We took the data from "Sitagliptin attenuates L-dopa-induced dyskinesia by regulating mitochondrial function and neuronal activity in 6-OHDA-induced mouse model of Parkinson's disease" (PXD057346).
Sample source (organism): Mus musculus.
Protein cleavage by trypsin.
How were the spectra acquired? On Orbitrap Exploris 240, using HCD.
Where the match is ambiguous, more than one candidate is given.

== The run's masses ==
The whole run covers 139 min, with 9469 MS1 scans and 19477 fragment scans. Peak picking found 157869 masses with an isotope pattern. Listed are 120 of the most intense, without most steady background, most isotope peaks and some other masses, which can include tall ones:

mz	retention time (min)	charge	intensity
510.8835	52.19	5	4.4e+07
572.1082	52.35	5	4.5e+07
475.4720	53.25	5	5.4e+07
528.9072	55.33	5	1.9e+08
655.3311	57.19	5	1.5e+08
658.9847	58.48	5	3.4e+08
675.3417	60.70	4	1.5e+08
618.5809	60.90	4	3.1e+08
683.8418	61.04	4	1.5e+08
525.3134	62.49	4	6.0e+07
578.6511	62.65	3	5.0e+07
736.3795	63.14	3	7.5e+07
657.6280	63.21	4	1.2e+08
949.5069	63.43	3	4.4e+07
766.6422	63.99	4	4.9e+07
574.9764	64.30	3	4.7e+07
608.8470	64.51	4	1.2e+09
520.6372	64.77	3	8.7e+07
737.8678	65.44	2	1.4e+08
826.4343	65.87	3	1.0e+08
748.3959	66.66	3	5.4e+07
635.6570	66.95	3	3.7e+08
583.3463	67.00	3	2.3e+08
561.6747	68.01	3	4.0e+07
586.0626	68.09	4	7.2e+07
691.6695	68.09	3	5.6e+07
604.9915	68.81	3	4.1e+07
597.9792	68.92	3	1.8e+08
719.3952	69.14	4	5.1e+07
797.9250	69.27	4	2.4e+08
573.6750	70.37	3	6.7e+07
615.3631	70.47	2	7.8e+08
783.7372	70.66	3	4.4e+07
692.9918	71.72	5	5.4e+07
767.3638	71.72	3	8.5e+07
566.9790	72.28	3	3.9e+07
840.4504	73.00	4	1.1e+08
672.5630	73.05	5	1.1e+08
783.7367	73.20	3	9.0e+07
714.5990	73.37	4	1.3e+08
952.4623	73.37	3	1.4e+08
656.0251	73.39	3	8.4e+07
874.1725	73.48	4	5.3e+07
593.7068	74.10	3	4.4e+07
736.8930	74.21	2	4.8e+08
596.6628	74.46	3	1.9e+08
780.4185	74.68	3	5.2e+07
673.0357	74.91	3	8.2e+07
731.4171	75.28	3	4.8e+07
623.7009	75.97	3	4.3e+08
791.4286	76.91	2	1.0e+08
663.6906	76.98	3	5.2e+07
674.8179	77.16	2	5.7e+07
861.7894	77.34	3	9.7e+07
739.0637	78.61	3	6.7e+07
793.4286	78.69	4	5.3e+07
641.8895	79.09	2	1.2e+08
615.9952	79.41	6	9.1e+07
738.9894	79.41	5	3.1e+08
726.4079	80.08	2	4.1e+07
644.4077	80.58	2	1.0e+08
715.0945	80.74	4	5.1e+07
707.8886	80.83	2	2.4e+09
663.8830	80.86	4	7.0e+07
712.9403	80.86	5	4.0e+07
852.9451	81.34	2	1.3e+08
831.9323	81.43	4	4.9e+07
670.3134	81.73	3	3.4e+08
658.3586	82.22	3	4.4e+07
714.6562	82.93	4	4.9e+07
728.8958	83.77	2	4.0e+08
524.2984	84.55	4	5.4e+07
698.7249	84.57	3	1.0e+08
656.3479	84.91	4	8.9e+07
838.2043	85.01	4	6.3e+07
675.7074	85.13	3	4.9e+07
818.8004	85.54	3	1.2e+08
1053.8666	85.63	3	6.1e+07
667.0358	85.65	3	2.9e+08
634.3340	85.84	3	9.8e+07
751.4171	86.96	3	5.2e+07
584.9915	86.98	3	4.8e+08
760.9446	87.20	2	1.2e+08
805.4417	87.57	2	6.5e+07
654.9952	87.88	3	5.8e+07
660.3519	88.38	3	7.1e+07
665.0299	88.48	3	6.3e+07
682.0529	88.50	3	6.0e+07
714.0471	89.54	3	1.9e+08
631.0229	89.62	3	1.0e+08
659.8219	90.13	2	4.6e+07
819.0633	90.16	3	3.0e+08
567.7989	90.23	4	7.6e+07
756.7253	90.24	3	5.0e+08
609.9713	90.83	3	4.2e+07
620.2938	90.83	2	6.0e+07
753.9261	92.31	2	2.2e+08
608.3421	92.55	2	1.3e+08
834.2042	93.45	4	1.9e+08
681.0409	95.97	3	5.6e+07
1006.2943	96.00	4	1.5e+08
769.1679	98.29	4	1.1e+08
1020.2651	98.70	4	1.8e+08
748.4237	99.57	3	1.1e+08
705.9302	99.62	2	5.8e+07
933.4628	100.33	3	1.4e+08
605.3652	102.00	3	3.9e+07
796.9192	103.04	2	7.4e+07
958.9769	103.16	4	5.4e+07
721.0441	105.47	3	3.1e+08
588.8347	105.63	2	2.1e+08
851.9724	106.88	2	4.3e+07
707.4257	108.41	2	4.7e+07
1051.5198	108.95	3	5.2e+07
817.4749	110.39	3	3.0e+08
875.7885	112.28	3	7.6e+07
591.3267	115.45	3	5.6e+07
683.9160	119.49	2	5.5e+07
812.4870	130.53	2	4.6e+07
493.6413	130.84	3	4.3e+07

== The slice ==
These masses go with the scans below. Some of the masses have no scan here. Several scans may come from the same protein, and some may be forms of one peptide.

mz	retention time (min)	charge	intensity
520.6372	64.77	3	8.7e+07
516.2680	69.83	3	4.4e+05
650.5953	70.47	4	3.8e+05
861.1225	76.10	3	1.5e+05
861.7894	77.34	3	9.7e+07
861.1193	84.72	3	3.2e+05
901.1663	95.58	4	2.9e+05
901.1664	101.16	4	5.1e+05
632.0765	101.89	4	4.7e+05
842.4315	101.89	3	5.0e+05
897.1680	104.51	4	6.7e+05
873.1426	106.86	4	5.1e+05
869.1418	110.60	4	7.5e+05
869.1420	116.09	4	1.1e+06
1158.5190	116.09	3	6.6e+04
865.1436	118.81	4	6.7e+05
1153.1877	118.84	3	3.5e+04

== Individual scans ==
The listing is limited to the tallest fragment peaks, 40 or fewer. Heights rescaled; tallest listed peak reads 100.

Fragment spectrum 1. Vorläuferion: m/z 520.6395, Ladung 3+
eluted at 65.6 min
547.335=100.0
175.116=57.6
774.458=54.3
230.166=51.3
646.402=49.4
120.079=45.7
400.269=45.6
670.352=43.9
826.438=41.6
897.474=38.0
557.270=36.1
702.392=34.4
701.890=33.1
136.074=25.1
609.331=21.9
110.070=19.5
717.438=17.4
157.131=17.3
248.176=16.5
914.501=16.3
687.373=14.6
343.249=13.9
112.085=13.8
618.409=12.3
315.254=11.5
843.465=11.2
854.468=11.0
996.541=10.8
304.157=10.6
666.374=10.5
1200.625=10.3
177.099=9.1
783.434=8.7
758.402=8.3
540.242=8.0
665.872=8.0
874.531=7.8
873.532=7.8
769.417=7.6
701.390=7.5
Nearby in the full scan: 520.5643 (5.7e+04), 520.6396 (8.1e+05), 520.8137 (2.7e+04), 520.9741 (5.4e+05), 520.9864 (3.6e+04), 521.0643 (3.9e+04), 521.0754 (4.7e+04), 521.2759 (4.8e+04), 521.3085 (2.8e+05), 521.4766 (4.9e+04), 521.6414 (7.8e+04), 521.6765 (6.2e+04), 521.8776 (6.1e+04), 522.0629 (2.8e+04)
Annotated peaks:
175.116  y1 +R
304.157  y2 +E
687.373  y5 +INR
843.465  y7 +GV
914.501  y8 +A
609.331  y11++ +GFV
343.249  b1 +(tmt)-L
400.269  b2 +G
547.335  b3 +F
646.402  b4 +V
717.438  b5 +A
774.458  b6 +G
873.532  b7 +V
557.270  y4-NH3
670.352  y5-NH3
769.417  y6-NH3
826.438  y7-NH3
897.474  y8-NH3
996.541  y9-NH3
1200.625  y11-NH3
315.254  a1
618.409  a4
112.085  Imm-R-NH3
120.079  Imm-F
230.166  intact tag
874.531  b7 isotope
Plausible peptides: {"(tmt)-LGFVAGVINRER": "firm, 99%"}
From: V-type proton ATPase 116 kDa subunit a 1 (Atp6v0a1, Q9Z1G4)

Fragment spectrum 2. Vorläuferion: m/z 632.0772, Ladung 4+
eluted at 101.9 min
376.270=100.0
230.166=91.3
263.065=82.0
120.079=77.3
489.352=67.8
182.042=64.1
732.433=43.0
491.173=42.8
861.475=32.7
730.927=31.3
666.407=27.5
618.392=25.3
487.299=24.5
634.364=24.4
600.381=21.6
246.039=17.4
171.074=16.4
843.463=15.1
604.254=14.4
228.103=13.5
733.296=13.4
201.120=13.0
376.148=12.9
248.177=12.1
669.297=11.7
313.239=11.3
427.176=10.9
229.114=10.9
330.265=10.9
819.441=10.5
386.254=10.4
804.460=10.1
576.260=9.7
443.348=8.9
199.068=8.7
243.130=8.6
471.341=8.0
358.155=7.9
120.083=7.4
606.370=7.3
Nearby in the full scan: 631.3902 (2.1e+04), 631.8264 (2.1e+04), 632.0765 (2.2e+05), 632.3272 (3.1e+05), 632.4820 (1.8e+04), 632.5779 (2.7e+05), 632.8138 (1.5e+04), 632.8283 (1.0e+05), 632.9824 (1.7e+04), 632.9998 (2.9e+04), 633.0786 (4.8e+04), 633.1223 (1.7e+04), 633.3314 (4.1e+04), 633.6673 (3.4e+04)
Annotated peaks:
376.270  y1 +K(tmt)
489.352  y2 +L
618.392  y3 +E
732.433  y4 +N
861.475  y5 +E
666.407  y7++ +K(tmt)I
730.927  y8++ +E
804.460  y9++ +F
263.065  b2 +DM(ox)
376.148  b3 +I
491.173  b4 +D
604.254  b5 +L
733.296  b6 +E
471.341  y2-H2O
600.381  y3-H2O
843.463  y5-H2O
199.068  b2-CH4SO
427.176  b4-CH4SO
669.297  b6-CH4SO
576.260  a5
201.120  int ID-CO
229.114  int ID
243.130  int LE
358.155  int DLE
487.299  int EK(tmt)
634.364  int FEK(tmt)
120.079  Imm-F
230.166  intact tag
Plausible peptides: {"DM(ox)IDLEANFEK(tmt)IENELK(tmt)": "firm, 99%"}
From: V-type proton ATPase 116 kDa subunit a 1 (Atp6v0a1, Q9Z1G4)

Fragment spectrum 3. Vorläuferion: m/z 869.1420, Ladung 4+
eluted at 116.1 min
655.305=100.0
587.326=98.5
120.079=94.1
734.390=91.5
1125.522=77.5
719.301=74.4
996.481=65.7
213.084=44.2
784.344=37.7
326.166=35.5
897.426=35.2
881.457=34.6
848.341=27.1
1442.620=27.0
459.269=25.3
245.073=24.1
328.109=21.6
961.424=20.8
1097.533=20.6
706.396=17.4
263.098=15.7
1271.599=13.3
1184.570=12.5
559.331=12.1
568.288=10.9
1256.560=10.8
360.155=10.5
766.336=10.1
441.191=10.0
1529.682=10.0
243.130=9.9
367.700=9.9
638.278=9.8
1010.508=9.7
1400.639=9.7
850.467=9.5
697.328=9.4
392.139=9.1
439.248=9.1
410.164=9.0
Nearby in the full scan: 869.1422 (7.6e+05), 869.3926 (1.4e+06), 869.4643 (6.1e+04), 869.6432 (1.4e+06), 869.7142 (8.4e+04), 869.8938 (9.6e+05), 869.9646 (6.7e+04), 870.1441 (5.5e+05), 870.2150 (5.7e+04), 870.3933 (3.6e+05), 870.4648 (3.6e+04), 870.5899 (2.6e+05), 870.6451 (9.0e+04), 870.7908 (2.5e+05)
Annotated peaks:
719.301  y6
360.155  y6++
848.341  y7 +E
961.424  y8 +L
459.269  b2 +(tmt)-TQ
587.326  b3 +Q
734.390  b4 +F
881.457  b5 +F
996.481  b6 +D
1125.522  b7 +E
1256.560  b8 +M
1442.620  b10 +AD
655.305  y6-CH4SO
784.344  y7-CH4SO
897.426  y8-CH4SO
1010.508  y9-CH4SO
1184.570  y11-CH4SO
1271.599  y12-CH4SO
1400.639  y13-CH4SO
1529.682  y14-CH4SO
559.331  a3
706.396  a4
1097.533  a7
213.084  int DP
243.130  int LE
245.073  int DE
263.098  int FD
326.166  int PDL
328.109  int DPD
392.139  int FDE
410.164  int FFD
439.248  int PDLL
441.191  int DPDL
568.288  int PDLLE
697.328  int PDLLEE
120.079  Imm-F
Plausible peptides: {"(tmt)-TQQFFDEMADPDLLEESSSLLEPNEM(ox)GR": "good, 90%"}
From: a variant or close relative of V-type proton ATPase 116 kDa subunit a 1 (Atp6v0a1, Q9Z1G4)

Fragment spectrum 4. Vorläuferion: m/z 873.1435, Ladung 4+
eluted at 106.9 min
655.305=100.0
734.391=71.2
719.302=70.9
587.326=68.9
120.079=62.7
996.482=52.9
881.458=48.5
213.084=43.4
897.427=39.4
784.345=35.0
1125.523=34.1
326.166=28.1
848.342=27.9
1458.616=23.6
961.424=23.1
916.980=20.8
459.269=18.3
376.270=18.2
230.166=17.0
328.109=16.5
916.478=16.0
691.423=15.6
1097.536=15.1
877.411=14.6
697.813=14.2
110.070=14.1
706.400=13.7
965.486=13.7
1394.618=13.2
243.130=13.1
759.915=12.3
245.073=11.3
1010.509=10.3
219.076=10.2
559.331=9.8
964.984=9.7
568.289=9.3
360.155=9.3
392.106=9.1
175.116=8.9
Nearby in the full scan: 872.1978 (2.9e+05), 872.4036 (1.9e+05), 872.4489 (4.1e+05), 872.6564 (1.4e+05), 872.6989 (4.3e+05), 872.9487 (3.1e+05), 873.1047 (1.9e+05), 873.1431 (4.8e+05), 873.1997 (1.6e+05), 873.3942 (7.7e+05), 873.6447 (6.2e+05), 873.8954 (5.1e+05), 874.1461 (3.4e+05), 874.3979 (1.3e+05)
Relative to scan 3, this peptide measures about 16.01 Da heavier. The peaks in common include scan 3's b4, b5, b6, b7, y6, y6++, y7 and y8. Shifted by that mass: scan 3's b10 to 1458.616.
Annotated peaks:
175.116  y1 +R
719.302  y6
360.155  y6++
848.342  y7 +E
961.424  y8 +L
459.269  b2 +(tmt)-TQ
587.326  b3 +Q
734.391  b4 +F
881.458  b5 +F
996.482  b6 +D
1125.523  b7 +E
1458.616  b10 +M(ox)AD
655.305  y6-CH4SO
784.345  y7-CH4SO
897.427  y8-CH4SO
1010.509  y9-CH4SO
1097.536  y10-CH4SO
1394.618  b10-CH4SO
559.331  a3
706.400  a4
213.084  int DP
219.076  int M(ox)A
243.130  int LE
245.073  int DE
326.166  int PDL
328.109  int DPD
392.106  int DEM(ox)
568.289  int PDLLE
120.079  Imm-F
230.166  intact tag
Plausible peptides: {"(tmt)-TQQFFDEM(ox)ADPDLLEESSSLLEPNEM(ox)GR": "good, 90%"}
From: a variant or close relative of V-type proton ATPase 116 kDa subunit a 1 (Atp6v0a1, Q9Z1G4)

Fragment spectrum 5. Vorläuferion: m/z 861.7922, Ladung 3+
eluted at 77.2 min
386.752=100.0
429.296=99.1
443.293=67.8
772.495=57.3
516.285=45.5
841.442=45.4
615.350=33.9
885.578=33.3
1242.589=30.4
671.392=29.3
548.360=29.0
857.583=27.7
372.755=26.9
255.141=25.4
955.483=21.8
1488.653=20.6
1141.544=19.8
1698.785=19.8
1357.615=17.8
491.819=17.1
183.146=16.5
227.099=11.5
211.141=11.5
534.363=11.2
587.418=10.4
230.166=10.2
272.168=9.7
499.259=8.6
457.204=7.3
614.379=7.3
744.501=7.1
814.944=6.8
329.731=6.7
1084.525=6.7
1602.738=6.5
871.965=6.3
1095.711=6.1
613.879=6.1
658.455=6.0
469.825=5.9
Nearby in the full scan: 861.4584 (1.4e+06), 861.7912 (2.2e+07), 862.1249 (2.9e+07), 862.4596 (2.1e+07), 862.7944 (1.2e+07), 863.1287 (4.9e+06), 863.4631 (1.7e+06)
Annotated peaks:
272.168  y2 +PR
516.285  y4 +PF
615.350  y5 +V
841.442  y7 +PE
955.483  y8 +N
1084.525  y9 +E
1141.544  y10 +G
1242.589  y11 +T
1357.615  y12 +D
1488.653  y13 +M
1698.785  y15 +PI
587.418  b1 +(tmt)-K(tmt)
658.455  b2 +A
329.731  b2++
772.495  b3 +N
386.752  b3++
885.578  b4 +I
443.293  b4++
491.819  b5++ +P
1095.711  b6 +I
548.360  b6++
613.879  b7++ +M
671.392  b8++ +D
814.944  b11++ +TGE
871.965  b12++ +N
255.141  y2-NH3
499.259  y4-NH3
744.501  a3
857.583  a4
183.146  int IP-CO
211.141  int IP
227.099  int PE
457.204  int PIMD
230.166  intact tag
614.379  b7++ isotope
Plausible peptides: {"(tmt)-K(tmt)ANIPIMDTGENPEVPFPR": "firm, 99%"}
From: V-type proton ATPase 116 kDa subunit a 1 (Atp6v0a1, Q9Z1G4)

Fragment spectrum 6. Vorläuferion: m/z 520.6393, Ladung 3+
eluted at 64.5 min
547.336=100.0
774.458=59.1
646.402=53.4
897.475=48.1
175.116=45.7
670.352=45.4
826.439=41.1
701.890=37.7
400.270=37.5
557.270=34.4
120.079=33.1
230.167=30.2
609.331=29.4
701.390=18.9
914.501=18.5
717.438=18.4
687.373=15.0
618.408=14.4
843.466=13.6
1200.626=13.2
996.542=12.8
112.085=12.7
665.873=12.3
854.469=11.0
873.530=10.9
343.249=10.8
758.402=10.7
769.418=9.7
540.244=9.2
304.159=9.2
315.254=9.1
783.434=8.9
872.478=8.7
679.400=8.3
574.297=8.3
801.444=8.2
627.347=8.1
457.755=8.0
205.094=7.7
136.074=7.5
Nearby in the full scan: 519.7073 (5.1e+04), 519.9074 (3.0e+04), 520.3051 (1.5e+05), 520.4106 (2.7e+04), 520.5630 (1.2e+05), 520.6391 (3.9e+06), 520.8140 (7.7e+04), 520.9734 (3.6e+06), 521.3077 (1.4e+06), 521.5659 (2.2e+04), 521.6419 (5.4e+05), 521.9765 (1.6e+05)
The same precursor as scan 1. Recurring here: that scan's b6, b7, y1, y2, y5, y7, y8 and y11++.
Annotated peaks:
175.116  y1 +R
304.159  y2 +E
574.297  y4 +NR
687.373  y5 +I
843.466  y7 +GV
914.501  y8 +A
457.755  y8++
609.331  y11++ +GFV
343.249  b1 +(tmt)-L
400.270  b2 +G
547.336  b3 +F
646.402  b4 +V
717.438  b5 +A
774.458  b6 +G
873.530  b7 +V
557.270  y4-NH3
670.352  y5-NH3
769.418  y6-NH3
826.439  y7-NH3
897.475  y8-NH3
996.542  y9-NH3
1200.626  y11-NH3
315.254  a1
618.408  a4
205.094  int GF
112.085  Imm-R-NH3
120.079  Imm-F
230.167  intact tag
Plausible peptides: {"(tmt)-LGFVAGVINRER": "firm, 99%"}
From: V-type proton ATPase 116 kDa subunit a 1 (Atp6v0a1, Q9Z1G4)

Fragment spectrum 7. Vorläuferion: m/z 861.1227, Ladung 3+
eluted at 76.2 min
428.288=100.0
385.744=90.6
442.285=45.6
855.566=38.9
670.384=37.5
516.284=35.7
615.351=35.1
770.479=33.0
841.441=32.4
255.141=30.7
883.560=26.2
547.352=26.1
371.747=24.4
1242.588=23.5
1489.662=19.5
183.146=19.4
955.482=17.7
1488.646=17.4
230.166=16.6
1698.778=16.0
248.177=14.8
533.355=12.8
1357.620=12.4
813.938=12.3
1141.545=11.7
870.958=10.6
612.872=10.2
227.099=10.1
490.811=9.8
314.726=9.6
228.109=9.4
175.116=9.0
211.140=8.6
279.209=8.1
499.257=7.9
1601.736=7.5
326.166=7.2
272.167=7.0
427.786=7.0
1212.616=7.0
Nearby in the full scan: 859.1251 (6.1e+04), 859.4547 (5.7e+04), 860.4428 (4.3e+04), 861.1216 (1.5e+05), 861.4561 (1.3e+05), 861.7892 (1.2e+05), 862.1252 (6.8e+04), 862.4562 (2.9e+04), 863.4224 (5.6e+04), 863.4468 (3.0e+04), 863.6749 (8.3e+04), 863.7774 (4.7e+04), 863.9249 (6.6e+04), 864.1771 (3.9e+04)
Annotated peaks: no ion series assigned
Plausible peptides: unknown

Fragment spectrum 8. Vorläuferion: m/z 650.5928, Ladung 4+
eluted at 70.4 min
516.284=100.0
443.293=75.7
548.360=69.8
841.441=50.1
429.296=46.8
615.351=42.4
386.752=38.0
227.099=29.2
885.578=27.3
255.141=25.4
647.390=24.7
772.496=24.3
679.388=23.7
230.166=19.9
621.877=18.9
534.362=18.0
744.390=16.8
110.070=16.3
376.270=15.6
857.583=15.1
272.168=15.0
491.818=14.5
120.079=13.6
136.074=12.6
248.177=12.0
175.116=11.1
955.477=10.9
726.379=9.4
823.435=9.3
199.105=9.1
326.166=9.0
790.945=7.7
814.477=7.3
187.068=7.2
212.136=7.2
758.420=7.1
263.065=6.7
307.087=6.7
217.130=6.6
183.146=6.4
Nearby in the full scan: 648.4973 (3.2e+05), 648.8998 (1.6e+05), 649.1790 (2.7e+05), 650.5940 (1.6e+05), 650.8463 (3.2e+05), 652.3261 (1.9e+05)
Compared with scan 5, this peptide measures about 15.99 Da heavier. Recurring here: that scan's b4++, b5++, b6++, y2, y4, y5, y7 and y8. Moved by the same mass, divided by the ion's charge: that scan's b7++ to 621.877, b8++ to 679.388.
Annotated peaks:
175.116  y1 +R
272.168  y2 +P
516.284  y4 +PF
615.351  y5 +V
744.390  y6 +E
841.441  y7 +P
955.477  y8 +N
772.496  b3 +(tmt)-K(tmt)AN
386.752  b3++
885.578  b4 +I
443.293  b4++
491.818  b5++ +P
548.360  b6++ +I
621.877  b7++ +M(ox)
679.388  b8++ +D
758.420  b10++ +TG
255.141  y2-NH3
726.379  y6-H2O
823.435  y7-H2O
857.583  a4
187.068  int GE
199.105  int PE-CO
227.099  int PE
263.065  int M(ox)D
326.166  int PEV
120.079  Imm-F
230.166  intact tag
Plausible peptides: {"(tmt)-K(tmt)ANIPIM(ox)DTGENPEVPFPR": "firm, 99%"}
From: V-type proton ATPase 116 kDa subunit a 1 (Atp6v0a1, Q9Z1G4)

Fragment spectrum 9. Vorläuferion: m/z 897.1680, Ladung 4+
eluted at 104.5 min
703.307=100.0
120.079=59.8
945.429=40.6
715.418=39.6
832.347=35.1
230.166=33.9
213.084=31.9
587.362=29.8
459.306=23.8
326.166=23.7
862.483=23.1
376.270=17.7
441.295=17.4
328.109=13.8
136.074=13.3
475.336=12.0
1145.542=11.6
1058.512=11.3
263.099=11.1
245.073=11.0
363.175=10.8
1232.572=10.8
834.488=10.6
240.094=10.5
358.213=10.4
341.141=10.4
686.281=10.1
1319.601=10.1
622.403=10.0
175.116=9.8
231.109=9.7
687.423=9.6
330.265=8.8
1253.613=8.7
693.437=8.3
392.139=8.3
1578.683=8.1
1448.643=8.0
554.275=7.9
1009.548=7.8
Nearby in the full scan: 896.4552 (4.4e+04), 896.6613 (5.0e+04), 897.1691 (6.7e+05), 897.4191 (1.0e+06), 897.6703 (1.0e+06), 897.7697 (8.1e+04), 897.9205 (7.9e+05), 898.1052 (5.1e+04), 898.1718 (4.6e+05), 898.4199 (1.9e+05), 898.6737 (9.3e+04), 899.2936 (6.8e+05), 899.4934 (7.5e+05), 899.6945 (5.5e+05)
Annotated peaks:
175.116  y1 +R
363.175  y3 +MG
703.307  y6 +PNE
832.347  y7 +E
945.429  y8 +L
1058.512  y9 +L
1145.542  y10 +S
1232.572  y11 +S
1319.601  y12 +S
1448.643  y13 +E
459.306  b2 +K(tmt)T
587.362  b3 +Q
715.418  b4 +Q
358.213  b4++
862.483  b5 +F
1009.548  b6 +F
1253.613  b8 +DE
686.281  y6-NH3
441.295  b2-H2O
554.275  b7-NH3++
330.265  a1
687.423  a4
834.488  a5
213.084  int DP
245.073  int DE
263.099  int FD
326.166  int PDL
328.109  int DPD
341.141  int EPN
392.139  int FDE
120.079  Imm-F
230.166  intact tag
Plausible peptides: {"K(tmt)TQQFFDEMADPDLLEESSSLLEPNEMGR": "firm, 98%"}
From: a variant or close relative of V-type proton ATPase 116 kDa subunit a 1 (Atp6v0a1, Q9Z1G4)

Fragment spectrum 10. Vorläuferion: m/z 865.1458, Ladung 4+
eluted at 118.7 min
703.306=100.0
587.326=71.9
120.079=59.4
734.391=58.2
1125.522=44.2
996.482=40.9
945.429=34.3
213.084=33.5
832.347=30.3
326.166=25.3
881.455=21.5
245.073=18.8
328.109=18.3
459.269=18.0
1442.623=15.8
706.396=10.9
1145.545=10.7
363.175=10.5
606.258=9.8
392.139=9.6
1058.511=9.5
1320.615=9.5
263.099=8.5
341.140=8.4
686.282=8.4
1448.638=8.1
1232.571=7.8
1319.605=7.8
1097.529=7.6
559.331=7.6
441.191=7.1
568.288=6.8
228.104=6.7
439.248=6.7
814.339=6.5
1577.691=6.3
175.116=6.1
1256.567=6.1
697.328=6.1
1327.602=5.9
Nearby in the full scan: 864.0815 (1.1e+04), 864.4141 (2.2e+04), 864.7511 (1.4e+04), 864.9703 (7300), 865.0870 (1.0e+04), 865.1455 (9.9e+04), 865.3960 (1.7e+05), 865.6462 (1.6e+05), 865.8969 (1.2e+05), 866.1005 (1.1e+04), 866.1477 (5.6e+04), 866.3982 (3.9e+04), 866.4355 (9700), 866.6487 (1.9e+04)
Compared with scan 3, the neutral mass is about 15.98 Da lighter. The peaks in common include that scan's b2, b3, b4, b5, b6, b7, b8 and b10. Shifted by that mass: that scan's y6 to 703.306, y7 to 832.347, y8 to 945.429.
Annotated peaks:
175.116  y1 +R
363.175  y3 +MG
606.258  y5 +NE
703.306  y6 +P
832.347  y7 +E
945.429  y8 +L
1058.511  y9 +L
1145.545  y10 +S
1232.571  y11 +S
1319.605  y12 +S
1448.638  y13 +E
1577.691  y14 +E
459.269  b2 +(tmt)-TQ
587.326  b3 +Q
734.391  b4 +F
881.455  b5 +F
996.482  b6 +D
1125.522  b7 +E
1256.567  b8 +M
1327.602  b9 +A
1442.623  b10 +D
686.282  y6-NH3
814.339  y7-H2O
559.331  a3
706.396  a4
1097.529  a7
213.084  int DP
245.073  int DE
263.099  int FD
326.166  int PDL
328.109  int DPD
341.140  int EPN
392.139  int FDE
439.248  int PDLL
441.191  int DPDL
568.288  int PDLLE
697.328  int PDLLEE
120.079  Imm-F
1320.615  y12 isotope
Plausible peptides: {"(tmt)-TQQFFDEMADPDLLEESSSLLEPNEMGR": "firm, 99%"}
From: a variant or close relative of V-type proton ATPase 116 kDa subunit a 1 (Atp6v0a1, Q9Z1G4)

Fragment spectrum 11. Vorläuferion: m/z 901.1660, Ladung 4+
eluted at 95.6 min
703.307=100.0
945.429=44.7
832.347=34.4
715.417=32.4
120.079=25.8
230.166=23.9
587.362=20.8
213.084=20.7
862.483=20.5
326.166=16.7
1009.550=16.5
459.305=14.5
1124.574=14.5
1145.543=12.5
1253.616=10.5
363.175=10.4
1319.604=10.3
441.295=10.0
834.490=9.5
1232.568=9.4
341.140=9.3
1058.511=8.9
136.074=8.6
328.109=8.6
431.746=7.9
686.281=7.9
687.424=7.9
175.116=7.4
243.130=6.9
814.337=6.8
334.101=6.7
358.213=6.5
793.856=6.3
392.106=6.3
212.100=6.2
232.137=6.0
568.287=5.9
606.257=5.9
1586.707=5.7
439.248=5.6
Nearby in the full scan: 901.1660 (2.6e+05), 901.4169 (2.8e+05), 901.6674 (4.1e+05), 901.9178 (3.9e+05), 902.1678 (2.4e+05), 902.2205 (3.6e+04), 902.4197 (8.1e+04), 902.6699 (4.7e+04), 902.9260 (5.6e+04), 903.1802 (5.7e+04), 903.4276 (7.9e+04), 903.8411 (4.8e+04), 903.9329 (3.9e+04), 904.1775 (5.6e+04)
Annotated peaks:
175.116  y1 +R
232.137  y2 +G
363.175  y3 +M
606.257  y5 +NE
703.307  y6 +P
832.347  y7 +E
945.429  y8 +L
1058.511  y9 +L
1145.543  y10 +S
1232.568  y11 +S
1319.604  y12 +S
686.281  y6-NH3
814.337  y7-H2O
212.100  int PN
213.084  int DP
243.130  int LE
326.166  int PDL
328.109  int DPD
334.101  int M(ox)AD
341.140  int EPN
439.248  int PDLL
568.287  int PDLLE
120.079  Imm-F
230.166  intact tag
Plausible peptides: {"(tmt)-TQQFFDEQM(ox)ADPDLLEESSSLLEPNEMGR": "good, 90%"}
From: a variant or close relative of V-type proton ATPase 116 kDa subunit a 1 (Atp6v0a1, Q9Z1G4)

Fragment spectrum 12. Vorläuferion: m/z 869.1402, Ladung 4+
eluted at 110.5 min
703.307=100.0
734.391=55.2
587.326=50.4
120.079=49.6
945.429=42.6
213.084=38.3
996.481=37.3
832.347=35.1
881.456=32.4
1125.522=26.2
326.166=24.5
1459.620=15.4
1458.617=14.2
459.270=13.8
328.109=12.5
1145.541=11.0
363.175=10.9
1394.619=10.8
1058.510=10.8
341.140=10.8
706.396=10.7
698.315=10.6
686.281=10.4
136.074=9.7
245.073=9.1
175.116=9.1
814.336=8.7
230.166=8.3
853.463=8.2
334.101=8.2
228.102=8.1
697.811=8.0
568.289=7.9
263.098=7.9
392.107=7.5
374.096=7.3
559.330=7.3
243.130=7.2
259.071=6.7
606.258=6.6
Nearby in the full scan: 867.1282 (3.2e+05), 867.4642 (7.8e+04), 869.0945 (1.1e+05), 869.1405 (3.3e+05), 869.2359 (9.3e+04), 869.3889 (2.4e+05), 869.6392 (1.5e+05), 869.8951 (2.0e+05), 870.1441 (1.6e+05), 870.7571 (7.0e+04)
The same precursor as scan 3, but 6 min earlier. A modification may sit on another residue here, which would move the fragments between the two sites. The peaks in common include scan 3's b2, b3, b4, b5, b6 and b7.
Annotated peaks:
175.116  y1 +R
363.175  y3 +MG
606.258  y5 +NE
703.307  y6 +P
832.347  y7 +E
945.429  y8 +L
1058.510  y9 +L
1145.541  y10 +S
459.270  b2 +(tmt)-TQ
587.326  b3 +Q
734.391  b4 +F
881.456  b5 +F
996.481  b6 +D
1125.522  b7 +E
1458.617  b10 +M(ox)AD
686.281  y6-NH3
814.336  y7-H2O
1394.619  b10-CH4SO
559.330  a3
706.396  a4
853.463  a5
213.084  int DP
243.130  int LE
245.073  int DE
263.098  int FD
326.166  int PDL
328.109  int DPD
334.101  int M(ox)AD
341.140  int EPN
374.096  int DEM(ox)-H2O
392.107  int DEM(ox)
568.289  int PDLLE
120.079  Imm-F
230.166  intact tag
1459.620  b10 isotope
Plausible peptides: {"(tmt)-TQQFFDEM(ox)ADPDLLEESSSLLEPNEMGR": "firm, 99%"}
From: a variant or close relative of V-type proton ATPase 116 kDa subunit a 1 (Atp6v0a1, Q9Z1G4)

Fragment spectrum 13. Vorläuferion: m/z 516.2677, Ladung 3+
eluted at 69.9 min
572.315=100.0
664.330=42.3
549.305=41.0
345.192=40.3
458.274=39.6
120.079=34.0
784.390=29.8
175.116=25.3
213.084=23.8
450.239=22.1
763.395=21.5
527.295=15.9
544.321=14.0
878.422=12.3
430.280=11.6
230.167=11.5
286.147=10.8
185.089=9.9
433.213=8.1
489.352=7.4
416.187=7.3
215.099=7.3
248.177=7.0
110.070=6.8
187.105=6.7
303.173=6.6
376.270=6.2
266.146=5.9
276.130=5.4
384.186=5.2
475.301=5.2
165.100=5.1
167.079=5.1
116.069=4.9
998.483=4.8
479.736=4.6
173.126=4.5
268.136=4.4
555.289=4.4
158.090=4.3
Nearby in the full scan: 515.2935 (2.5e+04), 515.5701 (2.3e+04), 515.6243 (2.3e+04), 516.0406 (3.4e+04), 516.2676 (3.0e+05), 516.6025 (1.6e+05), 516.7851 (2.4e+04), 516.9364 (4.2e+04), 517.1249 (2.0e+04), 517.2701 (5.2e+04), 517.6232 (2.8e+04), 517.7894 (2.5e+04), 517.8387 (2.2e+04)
Annotated peaks:
175.116  y1 +R
303.173  y2 +Q
450.239  y3 +F
549.305  y4 +V
664.330  y5 +N(deam)
763.395  y6 +V
878.422  y7 +D
345.192  b1 +(tmt)-D
458.274  b2 +L
572.315  b3 +N
784.390  b5 +PD
998.483  b7 +VN(deam)
158.090  y1-NH3
286.147  y2-NH3
433.213  y3-NH3
555.289  b3-NH3
430.280  a2
544.321  a3
185.089  int PD-CO
187.105  int DV-CO
213.084  int PD
215.099  int DV
276.130  int FQ
120.079  Imm-F
230.167  intact tag
Plausible peptides: {"(tmt)-DLNPDVN(deam)VFQR": "firm, 99%"}
From: V-type proton ATPase 116 kDa subunit a 1 (Atp6v0a1, Q9Z1G4)

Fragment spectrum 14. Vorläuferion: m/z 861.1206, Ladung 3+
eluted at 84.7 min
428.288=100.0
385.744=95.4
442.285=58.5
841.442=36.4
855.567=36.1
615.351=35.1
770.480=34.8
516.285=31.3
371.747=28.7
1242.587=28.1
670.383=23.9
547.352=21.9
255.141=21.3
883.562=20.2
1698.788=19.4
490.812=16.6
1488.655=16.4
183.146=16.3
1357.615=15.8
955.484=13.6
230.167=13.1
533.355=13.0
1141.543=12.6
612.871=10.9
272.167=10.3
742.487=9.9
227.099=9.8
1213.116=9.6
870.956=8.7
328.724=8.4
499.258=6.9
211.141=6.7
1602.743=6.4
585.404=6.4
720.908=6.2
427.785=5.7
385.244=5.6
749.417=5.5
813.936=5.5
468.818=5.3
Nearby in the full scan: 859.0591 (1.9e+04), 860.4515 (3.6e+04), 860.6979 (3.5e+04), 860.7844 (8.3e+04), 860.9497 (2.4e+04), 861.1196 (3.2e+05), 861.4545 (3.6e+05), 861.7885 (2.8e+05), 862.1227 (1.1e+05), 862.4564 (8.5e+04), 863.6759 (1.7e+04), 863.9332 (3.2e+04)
Annotated peaks: no ion series assigned
Plausible peptides: unknown

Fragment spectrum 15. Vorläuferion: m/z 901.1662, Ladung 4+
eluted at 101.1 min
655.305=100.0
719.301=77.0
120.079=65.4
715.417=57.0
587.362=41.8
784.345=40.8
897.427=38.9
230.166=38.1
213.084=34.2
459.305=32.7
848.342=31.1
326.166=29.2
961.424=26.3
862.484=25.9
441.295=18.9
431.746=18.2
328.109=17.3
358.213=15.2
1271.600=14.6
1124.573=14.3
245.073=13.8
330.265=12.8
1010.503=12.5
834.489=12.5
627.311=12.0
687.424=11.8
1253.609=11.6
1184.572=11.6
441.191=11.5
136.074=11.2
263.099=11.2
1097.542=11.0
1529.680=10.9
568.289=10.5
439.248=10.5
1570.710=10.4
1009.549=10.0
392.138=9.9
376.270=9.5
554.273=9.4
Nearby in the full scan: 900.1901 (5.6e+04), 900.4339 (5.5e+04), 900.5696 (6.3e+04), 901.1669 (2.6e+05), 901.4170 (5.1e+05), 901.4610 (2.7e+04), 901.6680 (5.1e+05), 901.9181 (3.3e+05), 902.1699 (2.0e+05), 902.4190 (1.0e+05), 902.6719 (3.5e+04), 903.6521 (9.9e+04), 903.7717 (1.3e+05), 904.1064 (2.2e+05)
Annotated peaks:
719.301  y6
848.342  y7 +E
961.424  y8 +L
655.305  y6-CH4SO
784.345  y7-CH4SO
897.427  y8-CH4SO
1010.503  y9-CH4SO
1097.542  y10-CH4SO
1184.572  y11-CH4SO
1271.600  y12-CH4SO
1529.680  y14-CH4SO
326.166  int PDL
328.109  int DPD
392.138  int FDE
439.248  int PDLL
441.191  int DPDL
568.289  int PDLLE
120.079  Imm-F
230.166  intact tag
Plausible peptides: {"(tmt)-TQQFFDEQMADPDLLEESSSLLEPNEM(ox)GR": "tentative, 60%", "something else": "tentative, 40%"}
From: a variant or close relative of V-type proton ATPase 116 kDa subunit a 1 (Atp6v0a1, Q9Z1G4), if the peptide is right

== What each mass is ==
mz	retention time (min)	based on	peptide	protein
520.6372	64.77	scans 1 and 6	(tmt)-LGFVAGVINRER	Atp6v0a1
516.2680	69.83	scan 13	(tmt)-DLNPDVN(deam)VFQR	Atp6v0a1
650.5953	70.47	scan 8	(tmt)-K(tmt)ANIPIM(ox)DTGENPEVPFPR	Atp6v0a1
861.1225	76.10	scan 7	unassigned	-
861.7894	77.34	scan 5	(tmt)-K(tmt)ANIPIMDTGENPEVPFPR	Atp6v0a1
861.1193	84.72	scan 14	unassigned	-
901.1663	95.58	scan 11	(tmt)-TQQFFDEQM(ox)ADPDLLEESSSLLEPNEMGR	a variant or close relative of Atp6v0a1
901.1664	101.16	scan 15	(tmt)-TQQFFDEQMADPDLLEESSSLLEPNEM(ox)GR (uncertain)	a variant or close relative of Atp6v0a1, if the peptide is right
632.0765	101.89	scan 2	DM(ox)IDLEANFEK(tmt)IENELK(tmt)	Atp6v0a1
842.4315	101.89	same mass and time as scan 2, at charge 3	DM(ox)IDLEANFEK(tmt)IENELK(tmt)	Atp6v0a1
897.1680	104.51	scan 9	K(tmt)TQQFFDEMADPDLLEESSSLLEPNEMGR	a variant or close relative of Atp6v0a1
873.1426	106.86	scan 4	(tmt)-TQQFFDEM(ox)ADPDLLEESSSLLEPNEM(ox)GR	a variant or close relative of Atp6v0a1
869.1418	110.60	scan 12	(tmt)-TQQFFDEM(ox)ADPDLLEESSSLLEPNEMGR	a variant or close relative of Atp6v0a1
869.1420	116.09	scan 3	(tmt)-TQQFFDEMADPDLLEESSSLLEPNEM(ox)GR	a variant or close relative of Atp6v0a1
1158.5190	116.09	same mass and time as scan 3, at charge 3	(tmt)-TQQFFDEMADPDLLEESSSLLEPNEM(ox)GR	a variant or close relative of Atp6v0a1
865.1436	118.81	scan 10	(tmt)-TQQFFDEMADPDLLEESSSLLEPNEMGR	a variant or close relative of Atp6v0a1
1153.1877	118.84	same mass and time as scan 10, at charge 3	(tmt)-TQQFFDEMADPDLLEESSSLLEPNEMGR	a variant or close relative of Atp6v0a1

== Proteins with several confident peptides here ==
- Scans 1, 2, 3, 4, 5, 6, 8, 9, 10, 11, 12 and 13: 7 peptides of V-type proton ATPase 116 kDa subunit a 1 (Atp6v0a1, Q9Z1G4) or of its close relatives. Scan 15 may belong here too.